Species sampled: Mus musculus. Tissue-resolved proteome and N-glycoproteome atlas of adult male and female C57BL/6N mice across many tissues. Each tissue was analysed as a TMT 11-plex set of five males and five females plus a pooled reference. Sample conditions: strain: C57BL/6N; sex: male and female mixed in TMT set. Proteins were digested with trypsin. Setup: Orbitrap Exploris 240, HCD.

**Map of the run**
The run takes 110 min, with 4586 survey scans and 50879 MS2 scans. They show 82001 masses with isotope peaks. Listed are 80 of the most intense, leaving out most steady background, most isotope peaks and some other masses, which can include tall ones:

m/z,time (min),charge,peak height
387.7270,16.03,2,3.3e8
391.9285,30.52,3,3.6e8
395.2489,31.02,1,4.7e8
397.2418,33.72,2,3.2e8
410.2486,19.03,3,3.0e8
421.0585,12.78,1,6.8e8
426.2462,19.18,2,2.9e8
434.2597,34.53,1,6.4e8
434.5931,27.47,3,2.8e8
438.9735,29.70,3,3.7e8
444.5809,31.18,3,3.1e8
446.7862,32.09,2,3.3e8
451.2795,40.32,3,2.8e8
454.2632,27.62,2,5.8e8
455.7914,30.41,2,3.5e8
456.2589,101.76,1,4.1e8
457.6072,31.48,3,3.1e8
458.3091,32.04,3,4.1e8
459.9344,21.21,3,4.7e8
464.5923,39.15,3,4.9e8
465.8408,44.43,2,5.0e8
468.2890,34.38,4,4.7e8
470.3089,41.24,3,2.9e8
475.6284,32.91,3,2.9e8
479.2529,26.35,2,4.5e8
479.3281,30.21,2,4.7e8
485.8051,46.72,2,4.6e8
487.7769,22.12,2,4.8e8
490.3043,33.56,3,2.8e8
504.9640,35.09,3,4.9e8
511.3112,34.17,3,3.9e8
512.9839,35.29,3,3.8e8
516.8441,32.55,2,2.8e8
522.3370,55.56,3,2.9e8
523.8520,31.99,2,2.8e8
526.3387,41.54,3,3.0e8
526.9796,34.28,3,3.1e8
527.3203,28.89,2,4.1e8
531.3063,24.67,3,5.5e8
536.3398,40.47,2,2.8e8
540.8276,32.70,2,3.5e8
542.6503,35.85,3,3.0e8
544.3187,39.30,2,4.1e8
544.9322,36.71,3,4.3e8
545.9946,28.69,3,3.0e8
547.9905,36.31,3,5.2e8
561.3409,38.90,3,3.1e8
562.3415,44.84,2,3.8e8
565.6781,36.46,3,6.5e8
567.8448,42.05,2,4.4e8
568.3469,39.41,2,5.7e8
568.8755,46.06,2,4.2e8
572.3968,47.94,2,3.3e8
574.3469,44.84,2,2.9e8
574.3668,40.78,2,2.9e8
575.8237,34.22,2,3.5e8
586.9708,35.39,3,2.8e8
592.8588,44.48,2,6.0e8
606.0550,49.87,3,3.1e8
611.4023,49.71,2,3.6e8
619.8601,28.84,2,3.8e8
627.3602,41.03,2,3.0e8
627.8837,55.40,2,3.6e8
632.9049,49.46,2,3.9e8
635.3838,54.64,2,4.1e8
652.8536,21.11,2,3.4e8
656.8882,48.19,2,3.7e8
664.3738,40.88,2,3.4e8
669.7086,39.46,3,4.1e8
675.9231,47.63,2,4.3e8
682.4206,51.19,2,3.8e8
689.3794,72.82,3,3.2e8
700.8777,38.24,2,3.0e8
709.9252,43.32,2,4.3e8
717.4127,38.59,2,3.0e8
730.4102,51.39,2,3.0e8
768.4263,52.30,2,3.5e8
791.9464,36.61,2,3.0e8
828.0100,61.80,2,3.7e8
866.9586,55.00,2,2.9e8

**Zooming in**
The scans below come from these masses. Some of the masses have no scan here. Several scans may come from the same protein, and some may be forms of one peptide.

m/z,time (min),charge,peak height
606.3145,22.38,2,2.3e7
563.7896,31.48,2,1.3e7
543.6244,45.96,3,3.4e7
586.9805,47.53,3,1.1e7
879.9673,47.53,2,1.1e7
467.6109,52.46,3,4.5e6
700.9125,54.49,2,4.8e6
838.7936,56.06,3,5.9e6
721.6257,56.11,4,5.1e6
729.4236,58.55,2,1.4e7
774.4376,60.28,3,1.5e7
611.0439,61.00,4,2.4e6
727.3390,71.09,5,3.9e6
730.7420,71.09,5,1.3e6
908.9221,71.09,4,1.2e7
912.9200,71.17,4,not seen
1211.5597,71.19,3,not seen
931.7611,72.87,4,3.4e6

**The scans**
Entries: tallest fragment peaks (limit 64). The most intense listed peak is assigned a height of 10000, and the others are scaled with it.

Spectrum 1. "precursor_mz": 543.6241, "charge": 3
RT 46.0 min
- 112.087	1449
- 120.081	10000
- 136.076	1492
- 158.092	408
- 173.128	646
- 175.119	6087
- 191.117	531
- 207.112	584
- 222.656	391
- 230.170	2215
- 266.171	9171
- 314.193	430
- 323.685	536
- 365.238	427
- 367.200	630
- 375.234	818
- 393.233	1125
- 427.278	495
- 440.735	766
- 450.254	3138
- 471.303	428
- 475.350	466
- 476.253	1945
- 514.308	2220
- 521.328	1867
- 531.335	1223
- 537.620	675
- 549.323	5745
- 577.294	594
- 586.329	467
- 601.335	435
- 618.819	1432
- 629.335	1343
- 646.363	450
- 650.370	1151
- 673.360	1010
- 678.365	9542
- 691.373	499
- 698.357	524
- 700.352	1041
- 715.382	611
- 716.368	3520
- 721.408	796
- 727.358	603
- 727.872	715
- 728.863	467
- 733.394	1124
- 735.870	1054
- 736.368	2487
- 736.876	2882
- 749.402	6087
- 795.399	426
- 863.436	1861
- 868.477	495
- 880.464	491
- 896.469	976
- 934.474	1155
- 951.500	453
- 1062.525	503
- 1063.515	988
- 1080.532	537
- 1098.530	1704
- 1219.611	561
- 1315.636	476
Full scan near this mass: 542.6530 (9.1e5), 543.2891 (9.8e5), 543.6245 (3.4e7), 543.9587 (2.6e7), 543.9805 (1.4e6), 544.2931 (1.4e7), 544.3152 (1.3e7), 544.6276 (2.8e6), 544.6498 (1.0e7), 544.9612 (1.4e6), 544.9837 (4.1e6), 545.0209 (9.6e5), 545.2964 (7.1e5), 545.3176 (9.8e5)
Hits: {"[TMT6plex]-YGVEAFSDSLRR": "99%"}
Protein: Retinol dehydrogenase 7 (Rdh7, O88451) (or a close relative)
Peak identities: 112.087 -> Imm-R-NH3, 120.081 -> Imm-F, 136.076 -> Imm-Y, 158.092 -> y1-NH3, 175.119 -> y1, 222.656 -> y3^2, 230.170 -> tag ion, 266.171 -> y4^2, 314.193 -> y2-NH3, 323.685 -> y5^2, 365.238 -> a1, 367.200 -> y6^2, 393.233 -> b1, 427.278 -> y3-NH3, 440.735 -> y7^2, 450.254 -> b2, 476.253 -> y8^2, 514.308 -> y4-NH3, 521.328 -> a3, 531.335 -> y4, 537.620 -> prec-H2O^3, 549.323 -> b3, 618.819 -> y11^2, 629.335 -> y5-NH3, 646.363 -> y5, 650.370 -> a4, 678.365 -> b4, 715.382 -> y6-H2O, 716.368 -> y6-NH3, 721.408 -> a5, 727.872 -> b11^2, 733.394 -> y6, 749.402 -> b5, 863.436 -> y7-NH3, 868.477 -> a6, 880.464 -> y7, 896.469 -> b6, 934.474 -> y8-NH3, 951.500 -> y8, 1062.525 -> y9-H2O, 1063.515 -> y9-NH3, 1098.530 -> b8, 1219.611 -> y11-NH3

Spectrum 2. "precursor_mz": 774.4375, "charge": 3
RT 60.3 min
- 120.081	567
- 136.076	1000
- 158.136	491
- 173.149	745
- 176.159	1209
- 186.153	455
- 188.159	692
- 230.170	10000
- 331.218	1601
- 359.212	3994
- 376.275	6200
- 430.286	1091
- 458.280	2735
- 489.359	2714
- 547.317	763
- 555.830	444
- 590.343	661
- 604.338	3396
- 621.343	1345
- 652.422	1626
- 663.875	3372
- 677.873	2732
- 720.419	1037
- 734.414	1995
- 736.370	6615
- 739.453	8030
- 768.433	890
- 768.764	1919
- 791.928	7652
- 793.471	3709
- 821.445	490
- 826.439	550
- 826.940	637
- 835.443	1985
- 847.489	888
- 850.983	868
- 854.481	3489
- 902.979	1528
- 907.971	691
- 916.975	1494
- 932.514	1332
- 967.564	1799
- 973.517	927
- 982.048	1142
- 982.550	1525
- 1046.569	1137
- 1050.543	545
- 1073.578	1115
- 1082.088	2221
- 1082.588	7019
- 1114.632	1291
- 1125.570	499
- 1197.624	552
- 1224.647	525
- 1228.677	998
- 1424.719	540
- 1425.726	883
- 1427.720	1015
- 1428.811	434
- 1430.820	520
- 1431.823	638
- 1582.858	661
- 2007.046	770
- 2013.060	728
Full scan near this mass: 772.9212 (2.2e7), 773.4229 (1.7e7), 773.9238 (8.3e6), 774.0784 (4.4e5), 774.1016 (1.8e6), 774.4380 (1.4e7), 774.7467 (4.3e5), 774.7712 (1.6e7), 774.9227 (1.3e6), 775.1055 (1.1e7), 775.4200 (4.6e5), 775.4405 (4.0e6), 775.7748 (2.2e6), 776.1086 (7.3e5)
Hits: {"[TMT6plex]-EVYDK[TMT6plex]NFLDSYIK[TMT6plex]": "99%"}
Protein: Retinol dehydrogenase 7 (Rdh7, O88451)
Peak identities: 120.081 -> Imm-F, 136.076 -> Imm-Y, 230.170 -> tag ion, 331.218 -> a1, 359.212 -> b1, 376.275 -> y1, 430.286 -> a2, 458.280 -> b2, 489.359 -> y2, 547.317 -> b5^2, 604.338 -> b6^2, 621.343 -> b3, 652.422 -> y3, 677.873 -> b7^2, 734.414 -> b8^2, 736.370 -> b4, 739.453 -> y4, 768.433 -> prec-H2O^3, 768.764 -> prec-NH3^3, 791.928 -> b9^2, 793.471 -> y9^2, 826.439 -> b10-H2O^2, 826.940 -> b10-H2O^2 isotope, 835.443 -> b10^2, 850.983 -> y10^2, 854.481 -> y5, 907.971 -> b11-H2O^2, 916.975 -> b11^2, 932.514 -> y11^2, 967.564 -> y6, 973.517 -> b12^2, 982.048 -> y12^2, 982.550 -> y12^2 isotope, 1114.632 -> y7, 1228.677 -> y8, 1582.858 -> b9

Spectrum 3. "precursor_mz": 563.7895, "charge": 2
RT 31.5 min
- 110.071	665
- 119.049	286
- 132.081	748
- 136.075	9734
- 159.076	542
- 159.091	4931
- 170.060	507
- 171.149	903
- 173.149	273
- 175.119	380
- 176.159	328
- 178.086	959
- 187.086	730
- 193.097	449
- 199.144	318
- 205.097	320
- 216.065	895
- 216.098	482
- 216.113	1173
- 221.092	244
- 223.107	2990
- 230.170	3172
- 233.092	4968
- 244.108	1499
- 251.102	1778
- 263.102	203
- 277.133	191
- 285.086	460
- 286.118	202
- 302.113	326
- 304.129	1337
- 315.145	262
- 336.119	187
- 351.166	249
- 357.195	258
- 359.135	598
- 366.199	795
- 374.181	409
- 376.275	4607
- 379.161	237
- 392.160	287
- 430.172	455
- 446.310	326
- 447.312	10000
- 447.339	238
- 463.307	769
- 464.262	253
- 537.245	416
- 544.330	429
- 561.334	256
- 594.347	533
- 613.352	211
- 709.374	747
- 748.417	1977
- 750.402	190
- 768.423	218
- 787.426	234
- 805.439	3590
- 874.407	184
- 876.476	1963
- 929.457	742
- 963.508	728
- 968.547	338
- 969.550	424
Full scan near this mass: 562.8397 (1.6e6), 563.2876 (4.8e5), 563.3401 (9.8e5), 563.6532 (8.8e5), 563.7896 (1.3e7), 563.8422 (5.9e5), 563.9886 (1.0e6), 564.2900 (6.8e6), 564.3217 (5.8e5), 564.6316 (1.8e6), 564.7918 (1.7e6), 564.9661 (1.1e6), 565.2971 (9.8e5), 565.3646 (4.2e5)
Hits: {"YSAGWDAK[TMT6plex]": "99%"}
Protein: Retinol dehydrogenase 7 (Rdh7, O88451) (or a close relative)
Peak identities: 136.075 -> Imm-Y, 159.076 -> int SA, 159.091 -> Imm-W, 216.098 -> int SAG, 216.113 -> int GW-CO, 223.107 -> a2, 230.170 -> tag ion, 233.092 -> b2-H2O, 244.108 -> int GW, 251.102 -> b2, 302.113 -> int WD, 304.129 -> b3-H2O, 315.145 -> int AGW, 351.166 -> a4, 359.135 -> int GWD, 366.199 -> y4-NH3^2, 376.275 -> y1, 379.161 -> b4, 430.172 -> int AGWD, 447.312 -> y2, 544.330 -> y3-H2O, 748.417 -> y4, 787.426 -> y5-H2O, 805.439 -> y5, 876.476 -> y6, 963.508 -> y7

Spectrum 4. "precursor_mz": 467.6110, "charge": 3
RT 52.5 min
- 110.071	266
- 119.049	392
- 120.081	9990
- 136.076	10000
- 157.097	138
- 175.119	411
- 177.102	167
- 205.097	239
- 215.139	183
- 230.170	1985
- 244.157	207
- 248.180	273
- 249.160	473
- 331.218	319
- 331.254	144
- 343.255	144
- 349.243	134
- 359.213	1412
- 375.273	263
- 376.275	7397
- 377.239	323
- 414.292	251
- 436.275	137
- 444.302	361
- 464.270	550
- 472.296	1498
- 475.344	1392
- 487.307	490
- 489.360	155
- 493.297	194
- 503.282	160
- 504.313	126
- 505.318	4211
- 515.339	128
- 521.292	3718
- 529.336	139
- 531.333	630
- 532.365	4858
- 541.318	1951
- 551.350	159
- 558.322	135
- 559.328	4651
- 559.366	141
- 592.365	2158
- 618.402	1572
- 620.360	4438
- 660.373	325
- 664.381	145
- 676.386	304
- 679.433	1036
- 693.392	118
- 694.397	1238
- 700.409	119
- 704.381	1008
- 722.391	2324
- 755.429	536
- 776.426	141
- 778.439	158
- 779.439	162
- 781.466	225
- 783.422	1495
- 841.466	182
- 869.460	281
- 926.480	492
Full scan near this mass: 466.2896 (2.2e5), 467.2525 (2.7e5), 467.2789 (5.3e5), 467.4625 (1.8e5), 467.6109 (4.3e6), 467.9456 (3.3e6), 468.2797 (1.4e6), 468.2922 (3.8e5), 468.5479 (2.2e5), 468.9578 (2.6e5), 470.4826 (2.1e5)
Hits: {"[TMT6plex]-EISYFGVK[TMT6plex]": "50%", "[TMT6plex]-ELSYFGVK[TMT6plex]": "50%"}
Protein: Retinol dehydrogenase 7 (Rdh7, O88451) (or a close relative)
Peak identities (first sequence): 120.081 -> Imm-F, 136.076 -> Imm-Y, 157.097 -> int GV, 177.102 -> int FG-CO, 205.097 -> int FG, 230.170 -> tag ion, 331.218 -> a1, 359.213 -> b1, 376.275 -> y1, 444.302 -> a2, 472.296 -> b2, 475.344 -> y2, 515.339 -> y3-NH3, 531.333 -> a3, 532.365 -> y3, 541.318 -> b3-H2O, 559.328 -> b3, 679.433 -> y4, 694.397 -> a4, 704.381 -> b4-H2O, 722.391 -> b4, 841.466 -> a5, 869.460 -> b5, 926.480 -> b6

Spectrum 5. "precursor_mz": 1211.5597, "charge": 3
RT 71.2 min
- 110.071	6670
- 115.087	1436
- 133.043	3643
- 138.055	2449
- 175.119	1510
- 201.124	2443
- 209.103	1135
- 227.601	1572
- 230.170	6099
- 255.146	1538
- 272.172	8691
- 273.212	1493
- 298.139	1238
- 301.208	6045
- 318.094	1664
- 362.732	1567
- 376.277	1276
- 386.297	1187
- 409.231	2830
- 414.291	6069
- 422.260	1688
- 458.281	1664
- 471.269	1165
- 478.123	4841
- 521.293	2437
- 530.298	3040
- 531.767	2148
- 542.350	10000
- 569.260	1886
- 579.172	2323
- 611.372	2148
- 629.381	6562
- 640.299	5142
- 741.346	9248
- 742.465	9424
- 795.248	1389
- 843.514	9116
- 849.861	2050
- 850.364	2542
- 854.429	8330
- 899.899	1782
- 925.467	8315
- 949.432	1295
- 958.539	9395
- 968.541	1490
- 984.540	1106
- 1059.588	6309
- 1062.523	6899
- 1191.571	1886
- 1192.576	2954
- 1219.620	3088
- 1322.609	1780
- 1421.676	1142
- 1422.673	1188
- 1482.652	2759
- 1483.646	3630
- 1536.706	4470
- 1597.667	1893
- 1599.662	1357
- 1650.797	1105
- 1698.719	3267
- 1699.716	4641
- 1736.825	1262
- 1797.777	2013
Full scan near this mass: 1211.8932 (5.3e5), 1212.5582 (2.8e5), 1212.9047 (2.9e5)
Hits: {"[TMT6plex]-AIQSLTDTC[Carbamidomethyl]SDDLSVVTDC[Carbamidomethyl]MEHALTAC[Carbamidomethyl]HPR": "99%"}
Protein: Retinol dehydrogenase 7 (Rdh7, O88451)
Peak identities: 110.071 -> Imm-H, 133.043 -> Imm-C(cam), 175.119 -> y1, 201.124 -> int SL, 209.103 -> int HA, 230.170 -> tag ion, 255.146 -> y2-NH3, 272.172 -> y2, 273.212 -> a1, 301.208 -> b1, 318.094 -> int SDD, 386.297 -> a2, 409.231 -> y3, 414.291 -> b2, 478.123 -> int C[Carbamidomethyl]SDD, 531.767 -> y9^2, 542.350 -> b3, 569.260 -> y4, 611.372 -> b4-H2O, 629.381 -> b4, 640.299 -> y5, 741.346 -> y6, 742.465 -> b5, 843.514 -> b6, 849.861 -> y14^2, 850.364 -> y14^2 isotope, 854.429 -> y7, 925.467 -> y8, 958.539 -> b7, 1059.588 -> b8, 1062.523 -> y9, 1191.571 -> y10, 1219.620 -> b9, 1322.609 -> y11, 1421.676 -> b11, 1422.673 -> b11 isotope, 1482.652 -> y12, 1483.646 -> y12 isotope, 1536.706 -> b12, 1597.667 -> y13, 1698.719 -> y14, 1699.716 -> y14 isotope, 1736.825 -> b14, 1797.777 -> y15

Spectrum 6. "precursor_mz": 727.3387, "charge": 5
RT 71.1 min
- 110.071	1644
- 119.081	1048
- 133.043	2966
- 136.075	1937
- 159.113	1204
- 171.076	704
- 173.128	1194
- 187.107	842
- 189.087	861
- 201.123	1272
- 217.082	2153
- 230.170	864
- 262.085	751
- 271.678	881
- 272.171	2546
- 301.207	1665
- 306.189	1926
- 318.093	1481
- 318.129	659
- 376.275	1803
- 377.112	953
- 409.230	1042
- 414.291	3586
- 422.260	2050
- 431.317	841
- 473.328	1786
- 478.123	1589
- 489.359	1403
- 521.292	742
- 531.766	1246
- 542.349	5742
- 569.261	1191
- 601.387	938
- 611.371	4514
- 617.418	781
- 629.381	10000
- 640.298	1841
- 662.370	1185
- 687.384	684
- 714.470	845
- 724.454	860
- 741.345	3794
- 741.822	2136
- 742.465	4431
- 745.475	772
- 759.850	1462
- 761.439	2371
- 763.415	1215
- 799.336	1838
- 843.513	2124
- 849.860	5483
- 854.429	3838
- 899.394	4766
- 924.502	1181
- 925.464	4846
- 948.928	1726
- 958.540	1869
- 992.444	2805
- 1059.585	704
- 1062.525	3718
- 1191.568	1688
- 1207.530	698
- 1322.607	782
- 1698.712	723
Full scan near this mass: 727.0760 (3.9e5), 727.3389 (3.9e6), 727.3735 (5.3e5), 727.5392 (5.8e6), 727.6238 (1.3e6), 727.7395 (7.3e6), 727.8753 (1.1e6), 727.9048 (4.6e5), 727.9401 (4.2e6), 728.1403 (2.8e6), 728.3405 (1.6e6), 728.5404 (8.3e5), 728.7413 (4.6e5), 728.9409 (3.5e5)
The same neutral mass as scan 5, at another charge and at about the same time. Shared peaks include scan 5's y7, y8, y9, y9^2, y10, y11, y14 and y14^2.
Hits: {"[TMT6plex]-AIQSLTDTC[Carbamidomethyl]SDDLSVVTDC[Carbamidomethyl]MEHALTAC[Carbamidomethyl]HPR": "99%"}
Protein: Retinol dehydrogenase 7 (Rdh7, O88451)
Peak identities: 110.071 -> Imm-H, 133.043 -> Imm-C(cam), 159.113 -> int SV-CO, 173.128 -> int SL-CO, 187.107 -> int SV, 189.087 -> int TD-CO, 201.123 -> int SL, 217.082 -> int TD, 230.170 -> tag ion, 262.085 -> int TC[Carbamidomethyl], 272.171 -> y2, 301.207 -> b1, 318.093 -> int SDD, 318.129 -> int TDT, 377.112 -> int DTC[Carbamidomethyl], 409.230 -> y3, 414.291 -> b2, 478.123 -> int C[Carbamidomethyl]SDD, 531.766 -> y9^2, 542.349 -> b3, 569.261 -> y4, 601.387 -> a4, 611.371 -> b4-H2O, 629.381 -> b4, 640.298 -> y5, 714.470 -> a5, 724.454 -> b5-H2O, 741.345 -> y6, 741.822 -> y12^2, 742.465 -> b5, 799.336 -> y13^2, 843.513 -> b6, 849.860 -> y14^2, 854.429 -> y7, 899.394 -> y15^2, 925.464 -> y8, 948.928 -> y16^2, 958.540 -> b7, 992.444 -> y17^2, 1059.585 -> b8, 1062.525 -> y9, 1191.568 -> y10, 1207.530 -> y21^2, 1322.607 -> y11, 1698.712 -> y14

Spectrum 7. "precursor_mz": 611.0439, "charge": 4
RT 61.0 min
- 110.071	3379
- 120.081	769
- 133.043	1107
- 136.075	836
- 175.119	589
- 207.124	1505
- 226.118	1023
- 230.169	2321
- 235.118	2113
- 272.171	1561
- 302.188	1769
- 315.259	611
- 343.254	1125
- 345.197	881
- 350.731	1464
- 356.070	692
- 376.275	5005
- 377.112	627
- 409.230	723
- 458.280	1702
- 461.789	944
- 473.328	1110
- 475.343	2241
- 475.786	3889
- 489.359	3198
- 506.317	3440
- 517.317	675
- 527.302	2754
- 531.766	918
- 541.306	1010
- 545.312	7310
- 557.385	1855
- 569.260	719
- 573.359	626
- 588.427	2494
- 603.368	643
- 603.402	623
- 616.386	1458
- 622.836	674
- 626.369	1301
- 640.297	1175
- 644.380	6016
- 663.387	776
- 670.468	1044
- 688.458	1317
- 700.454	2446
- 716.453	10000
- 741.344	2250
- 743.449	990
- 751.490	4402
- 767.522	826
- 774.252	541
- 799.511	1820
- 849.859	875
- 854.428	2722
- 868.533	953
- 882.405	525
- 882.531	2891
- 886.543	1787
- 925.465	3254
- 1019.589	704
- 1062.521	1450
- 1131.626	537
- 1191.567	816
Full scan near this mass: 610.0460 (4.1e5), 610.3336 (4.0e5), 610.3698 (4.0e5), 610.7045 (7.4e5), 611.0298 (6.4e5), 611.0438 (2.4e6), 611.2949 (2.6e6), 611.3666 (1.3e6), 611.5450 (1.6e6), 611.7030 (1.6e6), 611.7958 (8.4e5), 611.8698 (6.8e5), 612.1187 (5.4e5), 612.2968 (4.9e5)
Against scan 6, the neutral mass is about 1191.51 Da lighter. The peaks in common include that scan's y5, y6, y7, y8, y9, y9^2, y10 and y14^2.
Hits: {"[TMT6plex]-DLSVVTDC[Carbamidomethyl]MEHALTAC[Carbamidomethyl]HPR": "99%"}
Protein: Retinol dehydrogenase 7 (Rdh7, O88451)
Peak identities: 110.071 -> Imm-H, 133.043 -> Imm-C(cam), 175.119 -> y1, 230.169 -> tag ion, 272.171 -> y2, 345.197 -> b1, 377.112 -> int TDC[Carbamidomethyl], 409.230 -> y3, 458.280 -> b2, 517.317 -> a3, 527.302 -> b3-H2O, 531.766 -> y9^2, 545.312 -> b3, 569.260 -> y4, 616.386 -> a4, 626.369 -> b4-H2O, 640.297 -> y5, 644.380 -> b4, 741.344 -> y6, 743.449 -> b5, 849.859 -> y14^2, 854.428 -> y7, 925.465 -> y8, 1062.521 -> y9, 1191.567 -> y10
Probably mixed in: [TMT6plex]-IYPLPHMYVIK[TMT6plex], charge 3, m/z 611.37; its peaks: 376.275 -> y1, 489.359 -> y2, 506.317 -> b2, 588.427 -> y3, 603.368 -> b3, 716.453 -> b4, 751.490 -> y4, 882.531 -> y5, 1019.589 -> y6

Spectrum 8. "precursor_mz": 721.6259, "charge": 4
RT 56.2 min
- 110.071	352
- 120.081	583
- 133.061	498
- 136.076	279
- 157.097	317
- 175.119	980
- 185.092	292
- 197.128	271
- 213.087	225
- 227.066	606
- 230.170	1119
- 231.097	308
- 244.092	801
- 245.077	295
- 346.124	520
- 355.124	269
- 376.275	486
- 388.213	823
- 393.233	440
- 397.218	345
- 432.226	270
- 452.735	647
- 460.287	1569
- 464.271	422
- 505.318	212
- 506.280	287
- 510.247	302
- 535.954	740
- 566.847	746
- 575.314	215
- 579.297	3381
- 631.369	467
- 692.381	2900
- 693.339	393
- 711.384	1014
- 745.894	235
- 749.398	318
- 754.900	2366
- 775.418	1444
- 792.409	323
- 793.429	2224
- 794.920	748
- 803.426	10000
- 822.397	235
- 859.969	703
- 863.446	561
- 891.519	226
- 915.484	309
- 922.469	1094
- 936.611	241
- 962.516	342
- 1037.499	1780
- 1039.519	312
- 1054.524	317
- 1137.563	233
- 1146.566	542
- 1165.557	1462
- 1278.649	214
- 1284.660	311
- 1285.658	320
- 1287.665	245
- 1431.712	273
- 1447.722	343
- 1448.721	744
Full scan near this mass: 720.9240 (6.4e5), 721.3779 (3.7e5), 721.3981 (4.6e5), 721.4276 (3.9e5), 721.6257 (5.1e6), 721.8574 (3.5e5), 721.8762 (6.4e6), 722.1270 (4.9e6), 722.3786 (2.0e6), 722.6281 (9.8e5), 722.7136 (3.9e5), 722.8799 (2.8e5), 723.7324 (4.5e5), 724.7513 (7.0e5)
Hits: {"[TMT6plex]-YADLTEDQLPSC[Carbamidomethyl]ESLK[TMT6plex]DTIAR": "99%"}
Protein: Phosphoglycerate mutase 1 (Pgam1, Q9DBJ1)
Peak identities: 136.076 -> Imm-Y, 157.097 -> int PS-CO, 175.119 -> y1, 185.092 -> int PS, 213.087 -> int TE-H2O, 227.066 -> int ED-H2O, 230.170 -> tag ion, 231.097 -> int TE, 244.092 -> int DQ, 245.077 -> int ED, 346.124 -> int TED, 393.233 -> b1, 460.287 -> y4, 464.271 -> b2, 535.954 -> y12^3, 566.847 -> y8^2, 575.314 -> y5, 579.297 -> b3, 631.369 -> y9^2, 692.381 -> b4, 711.384 -> y10^2, 745.894 -> y11-H2O^2, 754.900 -> y11^2, 775.418 -> b5-H2O, 793.429 -> b5, 794.920 -> y12-NH3^2, 803.426 -> y12^2, 859.969 -> y13^2, 915.484 -> y14-NH3^2, 922.469 -> b6, 1037.499 -> b7, 1137.563 -> a8, 1146.566 -> b16-NH3^2, 1165.557 -> b8, 1278.649 -> b9

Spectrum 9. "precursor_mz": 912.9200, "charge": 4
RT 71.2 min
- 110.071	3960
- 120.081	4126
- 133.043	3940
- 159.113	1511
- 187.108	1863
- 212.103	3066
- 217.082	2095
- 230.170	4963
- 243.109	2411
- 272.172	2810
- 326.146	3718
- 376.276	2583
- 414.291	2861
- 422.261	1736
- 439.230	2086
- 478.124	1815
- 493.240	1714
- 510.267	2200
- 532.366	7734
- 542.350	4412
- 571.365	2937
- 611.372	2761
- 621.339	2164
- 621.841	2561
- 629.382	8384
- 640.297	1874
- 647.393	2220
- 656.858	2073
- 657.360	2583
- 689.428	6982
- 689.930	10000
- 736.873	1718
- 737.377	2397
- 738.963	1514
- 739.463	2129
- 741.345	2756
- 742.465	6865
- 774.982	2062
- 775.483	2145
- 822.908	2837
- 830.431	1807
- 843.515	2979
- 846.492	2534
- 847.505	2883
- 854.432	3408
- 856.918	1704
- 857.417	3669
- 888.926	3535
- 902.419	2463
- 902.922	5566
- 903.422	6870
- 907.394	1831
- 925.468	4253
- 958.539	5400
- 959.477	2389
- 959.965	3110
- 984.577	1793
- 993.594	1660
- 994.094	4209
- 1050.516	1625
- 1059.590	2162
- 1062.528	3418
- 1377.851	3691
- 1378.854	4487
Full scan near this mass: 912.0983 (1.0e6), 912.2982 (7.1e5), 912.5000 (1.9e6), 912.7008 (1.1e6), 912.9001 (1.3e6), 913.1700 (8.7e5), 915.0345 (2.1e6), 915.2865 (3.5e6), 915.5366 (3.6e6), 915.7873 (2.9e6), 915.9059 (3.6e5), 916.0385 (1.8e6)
Against scan 5, the neutral mass is about 15.99 Da heavier. Shared peaks include that scan's b7, b8, y2, y5, y6, y7, y8 and y9.
Hits: {"[TMT6plex]-AIQSLTDTC[Carbamidomethyl]SDDLSVVTDC[Carbamidomethyl]M[Oxidation]EHALTAC[Carbamidomethyl]HPR": "90%"}
Protein: Retinol dehydrogenase 7 (Rdh7, O88451)
Peak identities: 110.071 -> Imm-H, 133.043 -> Imm-C(cam), 230.170 -> tag ion, 272.172 -> y2, 414.291 -> b2, 478.124 -> int C[Carbamidomethyl]SDD, 542.350 -> b3, 611.372 -> b4-H2O, 629.382 -> b4, 640.297 -> y5, 741.345 -> y6, 742.465 -> b5, 843.515 -> b6, 854.432 -> y7, 907.394 -> y15^2, 925.468 -> y8, 958.539 -> b7, 1059.590 -> b8, 1062.528 -> y9

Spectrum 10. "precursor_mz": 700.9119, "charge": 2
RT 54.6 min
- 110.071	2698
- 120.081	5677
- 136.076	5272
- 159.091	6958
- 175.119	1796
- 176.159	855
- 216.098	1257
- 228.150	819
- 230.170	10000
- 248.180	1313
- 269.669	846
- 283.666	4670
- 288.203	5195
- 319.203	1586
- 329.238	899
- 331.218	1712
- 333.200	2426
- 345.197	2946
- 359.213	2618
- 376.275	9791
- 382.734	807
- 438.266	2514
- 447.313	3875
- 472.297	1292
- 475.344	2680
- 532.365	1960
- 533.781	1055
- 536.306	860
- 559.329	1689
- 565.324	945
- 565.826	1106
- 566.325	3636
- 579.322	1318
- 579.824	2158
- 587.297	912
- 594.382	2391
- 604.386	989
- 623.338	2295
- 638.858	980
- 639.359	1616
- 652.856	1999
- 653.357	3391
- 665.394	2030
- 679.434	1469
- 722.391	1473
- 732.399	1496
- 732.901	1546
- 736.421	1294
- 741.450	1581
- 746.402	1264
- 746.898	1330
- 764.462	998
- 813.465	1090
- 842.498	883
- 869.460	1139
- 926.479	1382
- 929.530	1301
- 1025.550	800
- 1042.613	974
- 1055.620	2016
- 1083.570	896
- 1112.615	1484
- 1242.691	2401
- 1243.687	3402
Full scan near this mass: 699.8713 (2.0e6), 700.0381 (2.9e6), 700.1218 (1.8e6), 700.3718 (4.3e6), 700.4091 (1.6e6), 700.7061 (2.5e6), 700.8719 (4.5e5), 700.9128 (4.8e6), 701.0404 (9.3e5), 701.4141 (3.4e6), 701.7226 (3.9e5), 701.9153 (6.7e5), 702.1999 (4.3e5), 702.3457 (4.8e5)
Hits: {"[TMT6plex]-EISYFGVK[TMT6plex]": "50%", "[TMT6plex]-ELSYFGVK[TMT6plex]": "50%"}
Protein: Retinol dehydrogenase 7 (Rdh7, O88451) (or a close relative)
Peak identities (first sequence): 120.081 -> Imm-F, 136.076 -> Imm-Y, 230.170 -> tag ion, 331.218 -> a1, 359.213 -> b1, 376.275 -> y1, 472.297 -> b2, 475.344 -> y2, 532.365 -> y3, 559.329 -> b3, 679.434 -> y4, 722.391 -> b4, 842.498 -> y5, 869.460 -> b5, 926.479 -> b6, 929.530 -> y6, 1025.550 -> b7, 1042.613 -> y7
Probably mixed in: [TMT6plex]-AHQVVEDGYEFFAK[TMT6plex], charge 3, m/z 700.04; its peaks: 438.266 -> b2, 447.313 -> y2, 566.325 -> b3, 594.382 -> y3, 665.394 -> b4, 741.450 -> y4, 764.462 -> b5

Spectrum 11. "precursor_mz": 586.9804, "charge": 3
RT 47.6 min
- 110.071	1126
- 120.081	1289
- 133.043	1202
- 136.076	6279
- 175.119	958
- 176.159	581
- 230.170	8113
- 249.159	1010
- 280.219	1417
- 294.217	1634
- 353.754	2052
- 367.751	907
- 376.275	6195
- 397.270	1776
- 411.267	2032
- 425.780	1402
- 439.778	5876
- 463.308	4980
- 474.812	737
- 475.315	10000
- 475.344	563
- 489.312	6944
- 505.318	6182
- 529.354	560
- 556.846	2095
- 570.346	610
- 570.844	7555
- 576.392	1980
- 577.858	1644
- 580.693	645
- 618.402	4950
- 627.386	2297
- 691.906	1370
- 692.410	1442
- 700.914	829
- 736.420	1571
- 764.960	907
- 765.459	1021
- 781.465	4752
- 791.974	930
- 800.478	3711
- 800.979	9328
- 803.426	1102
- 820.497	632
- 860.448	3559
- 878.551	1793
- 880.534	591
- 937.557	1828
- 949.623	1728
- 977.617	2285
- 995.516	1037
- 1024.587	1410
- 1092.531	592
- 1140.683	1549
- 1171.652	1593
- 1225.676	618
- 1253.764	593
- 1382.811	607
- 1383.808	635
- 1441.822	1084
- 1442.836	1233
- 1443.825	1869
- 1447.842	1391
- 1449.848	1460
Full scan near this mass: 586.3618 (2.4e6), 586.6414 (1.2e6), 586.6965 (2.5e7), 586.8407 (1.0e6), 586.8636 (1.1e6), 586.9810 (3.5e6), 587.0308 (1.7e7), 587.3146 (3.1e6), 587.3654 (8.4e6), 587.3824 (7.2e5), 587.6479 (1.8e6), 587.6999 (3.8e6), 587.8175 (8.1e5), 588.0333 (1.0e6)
Hits: {"[TMT6plex]-VSLC[Carbamidomethyl]GGGYC[Carbamidomethyl]ISK[TMT6plex]": "99%"}
Protein: Retinol dehydrogenase 7 (Rdh7, O88451)
Peak identities: 133.043 -> Imm-C(cam), 136.076 -> Imm-Y, 230.170 -> tag ion, 376.275 -> y1, 463.308 -> y2, 529.354 -> b3, 576.392 -> y3, 736.420 -> y4, 803.426 -> b6, 860.448 -> b7, 995.516 -> y7-H2O

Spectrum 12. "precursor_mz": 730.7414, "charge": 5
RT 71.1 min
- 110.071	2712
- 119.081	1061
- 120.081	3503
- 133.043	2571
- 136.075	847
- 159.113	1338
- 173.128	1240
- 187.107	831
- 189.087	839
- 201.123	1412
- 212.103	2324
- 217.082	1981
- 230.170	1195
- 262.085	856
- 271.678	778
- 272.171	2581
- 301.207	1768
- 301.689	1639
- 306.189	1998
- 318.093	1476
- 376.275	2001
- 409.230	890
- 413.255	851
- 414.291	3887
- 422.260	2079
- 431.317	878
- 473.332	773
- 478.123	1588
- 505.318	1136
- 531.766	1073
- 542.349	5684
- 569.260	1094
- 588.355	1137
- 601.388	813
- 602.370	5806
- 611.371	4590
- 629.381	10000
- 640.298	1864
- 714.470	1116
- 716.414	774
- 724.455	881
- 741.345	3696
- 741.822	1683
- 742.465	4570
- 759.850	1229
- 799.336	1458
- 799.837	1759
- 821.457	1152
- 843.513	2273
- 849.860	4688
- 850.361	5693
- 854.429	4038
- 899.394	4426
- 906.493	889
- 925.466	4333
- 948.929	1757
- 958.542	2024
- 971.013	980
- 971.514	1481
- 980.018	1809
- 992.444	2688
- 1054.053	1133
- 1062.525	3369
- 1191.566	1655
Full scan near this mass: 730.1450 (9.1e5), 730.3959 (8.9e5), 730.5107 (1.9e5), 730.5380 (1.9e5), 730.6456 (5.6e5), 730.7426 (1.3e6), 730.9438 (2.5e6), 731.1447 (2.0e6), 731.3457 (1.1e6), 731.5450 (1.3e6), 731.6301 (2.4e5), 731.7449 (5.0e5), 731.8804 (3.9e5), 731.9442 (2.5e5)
Hits: {"[TMT6plex]-AIQSLTDTC[Carbamidomethyl]SDDLSVVTDC[Carbamidomethyl]M[Oxidation]EHALTAC[Carbamidomethyl]HPR at M+1": "99%"}
Protein: Retinol dehydrogenase 7 (Rdh7, O88451)
Peak identities: 110.071 -> Imm-H, 133.043 -> Imm-C(cam), 159.113 -> int SV-CO, 173.128 -> int SL-CO, 187.107 -> int SV, 189.087 -> int TD-CO, 201.123 -> int SL, 217.082 -> int TD, 230.170 -> tag ion, 262.085 -> int TC[Carbamidomethyl], 272.171 -> y2, 301.207 -> b1, 318.093 -> int SDD, 409.230 -> y3, 414.291 -> b2, 478.123 -> int C[Carbamidomethyl]SDD, 531.766 -> y9^2, 542.349 -> b3, 569.260 -> y4, 601.388 -> a4, 611.371 -> b4-H2O, 629.381 -> b4, 640.298 -> y5, 714.470 -> a5, 724.455 -> b5-H2O, 741.345 -> y6, 742.465 -> b5, 843.513 -> b6, 854.429 -> y7, 925.466 -> y8, 958.542 -> b7, 1062.525 -> y9, 1191.566 -> y10

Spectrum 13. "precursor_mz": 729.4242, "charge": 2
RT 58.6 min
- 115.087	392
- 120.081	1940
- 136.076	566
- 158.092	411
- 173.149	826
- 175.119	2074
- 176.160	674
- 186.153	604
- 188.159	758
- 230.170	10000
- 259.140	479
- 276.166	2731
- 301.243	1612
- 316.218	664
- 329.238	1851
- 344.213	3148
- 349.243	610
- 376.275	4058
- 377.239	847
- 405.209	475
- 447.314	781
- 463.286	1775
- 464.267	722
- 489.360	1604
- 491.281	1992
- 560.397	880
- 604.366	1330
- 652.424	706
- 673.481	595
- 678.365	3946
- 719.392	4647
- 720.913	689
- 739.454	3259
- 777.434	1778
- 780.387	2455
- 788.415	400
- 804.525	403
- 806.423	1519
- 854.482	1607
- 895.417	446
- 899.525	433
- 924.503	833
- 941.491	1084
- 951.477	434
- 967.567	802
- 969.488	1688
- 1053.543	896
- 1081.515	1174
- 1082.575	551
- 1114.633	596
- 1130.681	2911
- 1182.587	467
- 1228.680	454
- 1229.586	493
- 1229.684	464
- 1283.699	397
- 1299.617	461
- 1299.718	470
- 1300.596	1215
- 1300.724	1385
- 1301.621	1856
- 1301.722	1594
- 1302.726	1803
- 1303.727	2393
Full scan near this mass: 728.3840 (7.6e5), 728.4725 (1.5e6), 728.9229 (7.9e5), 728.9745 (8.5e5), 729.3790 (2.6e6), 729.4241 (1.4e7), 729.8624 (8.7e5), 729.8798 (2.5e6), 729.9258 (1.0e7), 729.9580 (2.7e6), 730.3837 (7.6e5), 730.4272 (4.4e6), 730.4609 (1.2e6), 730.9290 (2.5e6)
Against scan 2, the neutral mass is about 863.46 Da lighter. Shared peaks include that scan's y1, y2, y3, y4, y5, y6 and y7. Shifted by that mass: that scan's b9 to 719.392 (b4 here).
Hits: {"[TMT6plex]-NFLDSYIK[TMT6plex]": "99%"}
Protein: Retinol dehydrogenase 7 (Rdh7, O88451)
Peak identities: 120.081 -> Imm-F, 136.076 -> Imm-Y, 230.170 -> tag ion, 316.218 -> a1, 344.213 -> b1, 376.275 -> y1, 463.286 -> a2, 489.360 -> y2, 491.281 -> b2, 604.366 -> b3, 652.424 -> y3, 719.392 -> b4, 720.913 -> prec-NH3^2, 739.454 -> y4, 788.415 -> b5-H2O, 806.423 -> b5, 854.482 -> y5, 941.491 -> a6, 951.477 -> b6-H2O, 967.567 -> y6, 969.488 -> b6, 1082.575 -> b7, 1114.633 -> y7
Probably mixed in: [TMT6plex]-FSVDVFEETR, charge 2, m/z 729.38; its peaks: 175.119 -> y1, 276.166 -> y2, 405.209 -> y3, 678.365 -> b4, 777.434 -> b5, 780.387 -> y6, 895.417 -> y7, 924.503 -> b6, 1053.543 -> b7, 1081.515 -> y9, 1182.587 -> b8

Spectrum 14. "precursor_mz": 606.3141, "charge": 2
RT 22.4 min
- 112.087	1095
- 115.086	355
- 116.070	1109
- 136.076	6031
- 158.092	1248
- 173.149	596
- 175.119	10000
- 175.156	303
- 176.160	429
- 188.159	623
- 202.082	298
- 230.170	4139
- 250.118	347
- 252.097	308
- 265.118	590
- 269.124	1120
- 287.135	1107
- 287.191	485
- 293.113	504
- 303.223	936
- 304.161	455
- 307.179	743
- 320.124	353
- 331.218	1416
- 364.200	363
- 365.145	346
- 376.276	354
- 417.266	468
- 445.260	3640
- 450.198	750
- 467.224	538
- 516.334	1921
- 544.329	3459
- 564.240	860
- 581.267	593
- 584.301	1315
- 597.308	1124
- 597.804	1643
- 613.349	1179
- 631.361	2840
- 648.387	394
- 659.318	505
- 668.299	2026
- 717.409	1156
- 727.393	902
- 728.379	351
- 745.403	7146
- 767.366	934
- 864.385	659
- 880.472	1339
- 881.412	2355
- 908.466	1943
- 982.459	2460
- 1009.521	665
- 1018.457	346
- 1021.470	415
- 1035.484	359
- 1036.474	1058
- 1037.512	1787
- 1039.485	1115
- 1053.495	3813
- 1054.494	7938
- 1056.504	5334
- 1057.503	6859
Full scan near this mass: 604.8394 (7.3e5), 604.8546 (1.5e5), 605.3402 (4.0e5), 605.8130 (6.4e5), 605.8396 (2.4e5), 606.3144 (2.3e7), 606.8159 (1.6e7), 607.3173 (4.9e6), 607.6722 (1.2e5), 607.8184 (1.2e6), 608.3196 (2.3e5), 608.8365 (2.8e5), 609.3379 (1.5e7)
Hits: {"[TMT6plex]-TNVSNYER": "99%"}
Protein: Retinol dehydrogenase 7 (Rdh7, O88451)
Peak identities: 112.087 -> Imm-R-NH3, 136.076 -> Imm-Y, 158.092 -> y1-NH3, 175.119 -> y1, 202.082 -> int SN, 230.170 -> tag ion, 265.118 -> int YE-CO, 287.135 -> y2-NH3, 293.113 -> int YE, 303.223 -> a1, 304.161 -> y2, 331.218 -> b1, 365.145 -> int SNY, 417.266 -> a2, 445.260 -> b2, 450.198 -> y3-NH3, 467.224 -> y3, 516.334 -> a3, 544.329 -> b3, 564.240 -> y4-NH3, 581.267 -> y4, 597.308 -> prec-H2O^2, 597.804 -> prec-NH3^2, 613.349 -> b4-H2O, 631.361 -> b4, 668.299 -> y5, 717.409 -> a5, 727.393 -> b5-H2O, 728.379 -> b5-NH3, 745.403 -> b5, 767.366 -> y6, 864.385 -> y7-NH3, 880.472 -> a6, 881.412 -> y7, 908.466 -> b6, 1009.521 -> a7, 1037.512 -> b7

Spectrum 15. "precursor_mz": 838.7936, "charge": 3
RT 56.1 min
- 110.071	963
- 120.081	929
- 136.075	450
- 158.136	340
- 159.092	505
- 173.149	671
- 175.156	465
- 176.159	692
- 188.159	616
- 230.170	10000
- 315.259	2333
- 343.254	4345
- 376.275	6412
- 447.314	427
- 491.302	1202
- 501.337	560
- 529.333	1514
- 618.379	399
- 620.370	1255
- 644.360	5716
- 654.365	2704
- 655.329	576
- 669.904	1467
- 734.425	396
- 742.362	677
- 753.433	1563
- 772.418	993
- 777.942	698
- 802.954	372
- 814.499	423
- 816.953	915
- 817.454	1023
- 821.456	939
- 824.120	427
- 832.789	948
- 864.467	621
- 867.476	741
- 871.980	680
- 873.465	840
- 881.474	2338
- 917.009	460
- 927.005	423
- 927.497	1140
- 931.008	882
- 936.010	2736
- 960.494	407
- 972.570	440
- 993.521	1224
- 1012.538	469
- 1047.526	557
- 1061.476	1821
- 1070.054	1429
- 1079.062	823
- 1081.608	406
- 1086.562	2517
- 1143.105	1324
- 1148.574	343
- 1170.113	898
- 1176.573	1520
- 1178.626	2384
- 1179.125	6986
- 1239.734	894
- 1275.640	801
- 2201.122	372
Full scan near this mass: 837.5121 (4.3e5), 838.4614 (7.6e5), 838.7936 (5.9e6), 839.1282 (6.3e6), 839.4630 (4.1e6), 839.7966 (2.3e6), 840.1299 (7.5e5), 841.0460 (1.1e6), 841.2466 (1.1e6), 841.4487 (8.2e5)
Hits: {"[TMT6plex]-LWDQTSSEVK[TMT6plex]EVYDK[TMT6plex]": "99%"}
Protein: Retinol dehydrogenase 7 (Rdh7, O88451)
Peak identities: 136.075 -> Imm-Y, 159.092 -> Imm-W, 230.170 -> tag ion, 315.259 -> a1, 343.254 -> b1, 376.275 -> y1, 491.302 -> y2, 501.337 -> a2, 529.333 -> b2, 620.370 -> y6^2, 644.360 -> b3, 654.365 -> y3, 669.904 -> y7^2, 734.425 -> y8^2, 753.433 -> y4, 772.418 -> b4, 777.942 -> y9^2, 816.953 -> b10^2, 817.454 -> b10^2 isotope, 821.456 -> y10^2, 832.789 -> prec-H2O^3, 864.467 -> y5-H2O, 871.980 -> y11^2, 873.465 -> b5, 881.474 -> b11^2, 927.005 -> y12-H2O^2, 927.497 -> y12-NH3^2, 931.008 -> b12^2, 936.010 -> y12^2, 960.494 -> b6, 993.521 -> y13^2, 1012.538 -> b13^2, 1047.526 -> b7, 1070.054 -> b14^2, 1086.562 -> y14^2, 1148.574 -> a8, 1176.573 -> b8, 1239.734 -> y6, 1275.640 -> b9

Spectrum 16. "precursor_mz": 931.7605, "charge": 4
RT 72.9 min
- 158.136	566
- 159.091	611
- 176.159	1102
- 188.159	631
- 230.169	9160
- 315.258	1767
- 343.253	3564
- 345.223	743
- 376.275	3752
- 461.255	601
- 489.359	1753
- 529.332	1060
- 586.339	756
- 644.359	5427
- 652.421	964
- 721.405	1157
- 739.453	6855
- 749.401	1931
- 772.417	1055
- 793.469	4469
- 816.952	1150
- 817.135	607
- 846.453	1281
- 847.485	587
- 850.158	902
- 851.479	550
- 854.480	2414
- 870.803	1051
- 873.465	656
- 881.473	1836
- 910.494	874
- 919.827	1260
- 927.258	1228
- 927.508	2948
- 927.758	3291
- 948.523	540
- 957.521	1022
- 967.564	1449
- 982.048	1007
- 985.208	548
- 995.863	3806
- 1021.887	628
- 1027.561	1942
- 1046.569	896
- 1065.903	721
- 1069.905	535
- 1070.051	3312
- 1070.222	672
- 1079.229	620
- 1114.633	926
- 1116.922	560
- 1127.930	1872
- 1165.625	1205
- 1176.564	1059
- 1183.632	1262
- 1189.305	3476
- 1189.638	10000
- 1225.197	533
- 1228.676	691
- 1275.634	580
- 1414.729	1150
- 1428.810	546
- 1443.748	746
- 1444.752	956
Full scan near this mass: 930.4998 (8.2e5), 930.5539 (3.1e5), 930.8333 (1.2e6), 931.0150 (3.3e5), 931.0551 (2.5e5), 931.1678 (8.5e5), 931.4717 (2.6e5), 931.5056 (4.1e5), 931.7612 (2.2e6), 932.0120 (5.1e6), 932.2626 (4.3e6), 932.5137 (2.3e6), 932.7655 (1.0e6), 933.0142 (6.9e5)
Compared with scan 15, this peptide measures about 1209.65 Da heavier. Shared peaks include that scan's b4, b5, b8, b9, b10^2, b11^2, b14^2 and y1. Moved by the same mass, divided by the ion's charge: scan 15's y6^2 to 1225.197 (y14^2 here).
Hits: {"[TMT6plex]-LWDQTSSEVK[TMT6plex]EVYDK[TMT6plex]NFLDSYIK[TMT6plex]": "99%"}
Protein: Retinol dehydrogenase 7 (Rdh7, O88451)
Peak identities: 159.091 -> Imm-W, 230.169 -> tag ion, 315.258 -> a1, 343.253 -> b1, 376.275 -> y1, 489.359 -> y2, 529.332 -> b2, 644.359 -> b3, 652.421 -> y3, 739.453 -> y4, 772.417 -> b4, 793.469 -> y9^2, 816.952 -> b10^2, 817.135 -> y14^3, 850.158 -> y15^3, 854.480 -> y5, 870.803 -> b16^3, 873.465 -> b5, 881.473 -> b11^2, 919.827 -> b17^3, 927.258 -> prec-H2O^4, 927.508 -> prec-NH3^4, 927.758 -> prec-NH3^4 isotope, 957.521 -> b18^3, 967.564 -> y6, 982.048 -> y12^2, 995.863 -> b19^3, 1027.561 -> y20^3, 1046.569 -> y13^2, 1065.903 -> y21^3, 1070.051 -> b14^2, 1079.229 -> b21^3, 1114.633 -> y7, 1116.922 -> b22^3, 1127.930 -> y22^3, 1176.564 -> b8, 1225.197 -> y14^2, 1228.676 -> y8, 1275.634 -> b9

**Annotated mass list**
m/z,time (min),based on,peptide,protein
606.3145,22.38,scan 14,[TMT6plex]-TNVSNYER,Rdh7
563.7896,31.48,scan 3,YSAGWDAK[TMT6plex],Rdh7 (or a close relative)
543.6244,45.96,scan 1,[TMT6plex]-YGVEAFSDSLRR,Rdh7 (or a close relative)
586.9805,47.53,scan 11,[TMT6plex]-VSLC[Carbamidomethyl]GGGYC[Carbamidomethyl]ISK[TMT6plex],Rdh7
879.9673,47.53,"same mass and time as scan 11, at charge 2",[TMT6plex]-VSLC[Carbamidomethyl]GGGYC[Carbamidomethyl]ISK[TMT6plex],Rdh7
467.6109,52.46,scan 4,[TMT6plex]-EISYFGVK[TMT6plex] (I or L uncertain),Rdh7 (or a close relative)
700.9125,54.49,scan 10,[TMT6plex]-EISYFGVK[TMT6plex] (I or L uncertain),Rdh7 (or a close relative)
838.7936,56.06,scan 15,[TMT6plex]-LWDQTSSEVK[TMT6plex]EVYDK[TMT6plex],Rdh7
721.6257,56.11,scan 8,[TMT6plex]-YADLTEDQLPSC[Carbamidomethyl]ESLK[TMT6plex]DTIAR,Pgam1
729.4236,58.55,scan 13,[TMT6plex]-NFLDSYIK[TMT6plex],Rdh7
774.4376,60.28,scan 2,[TMT6plex]-EVYDK[TMT6plex]NFLDSYIK[TMT6plex],Rdh7
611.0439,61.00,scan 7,[TMT6plex]-DLSVVTDC[Carbamidomethyl]MEHALTAC[Carbamidomethyl]HPR,Rdh7
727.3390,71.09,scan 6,[TMT6plex]-AIQSLTDTC[Carbamidomethyl]SDDLSVVTDC[Carbamidomethyl]MEHALTAC[Carbamidomethyl]HPR,Rdh7
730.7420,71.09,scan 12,[TMT6plex]-AIQSLTDTC[Carbamidomethyl]SDDLSVVTDC[Carbamidomethyl]M[Oxidation]EHALTAC[Carbamidomethyl]HPR at M+1,Rdh7
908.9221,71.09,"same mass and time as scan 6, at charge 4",[TMT6plex]-AIQSLTDTC[Carbamidomethyl]SDDLSVVTDC[Carbamidomethyl]MEHALTAC[Carbamidomethyl]HPR,Rdh7
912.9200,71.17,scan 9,[TMT6plex]-AIQSLTDTC[Carbamidomethyl]SDDLSVVTDC[Carbamidomethyl]M[Oxidation]EHALTAC[Carbamidomethyl]HPR,Rdh7
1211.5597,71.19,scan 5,[TMT6plex]-AIQSLTDTC[Carbamidomethyl]SDDLSVVTDC[Carbamidomethyl]MEHALTAC[Carbamidomethyl]HPR,Rdh7
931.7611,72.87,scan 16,[TMT6plex]-LWDQTSSEVK[TMT6plex]EVYDK[TMT6plex]NFLDSYIK[TMT6plex],Rdh7

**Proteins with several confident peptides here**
- Scans 1, 2, 3, 4, 5, 6, 7, 9, 10, 11, 12, 13, 14, 15 and 16: 11 peptides of Retinol dehydrogenase 7 (Rdh7, O88451). These scans cover residues 168-199, 210-217, 225-277 and 280-287 of its 316 residues. 3 of the peptides could also come from a close relative.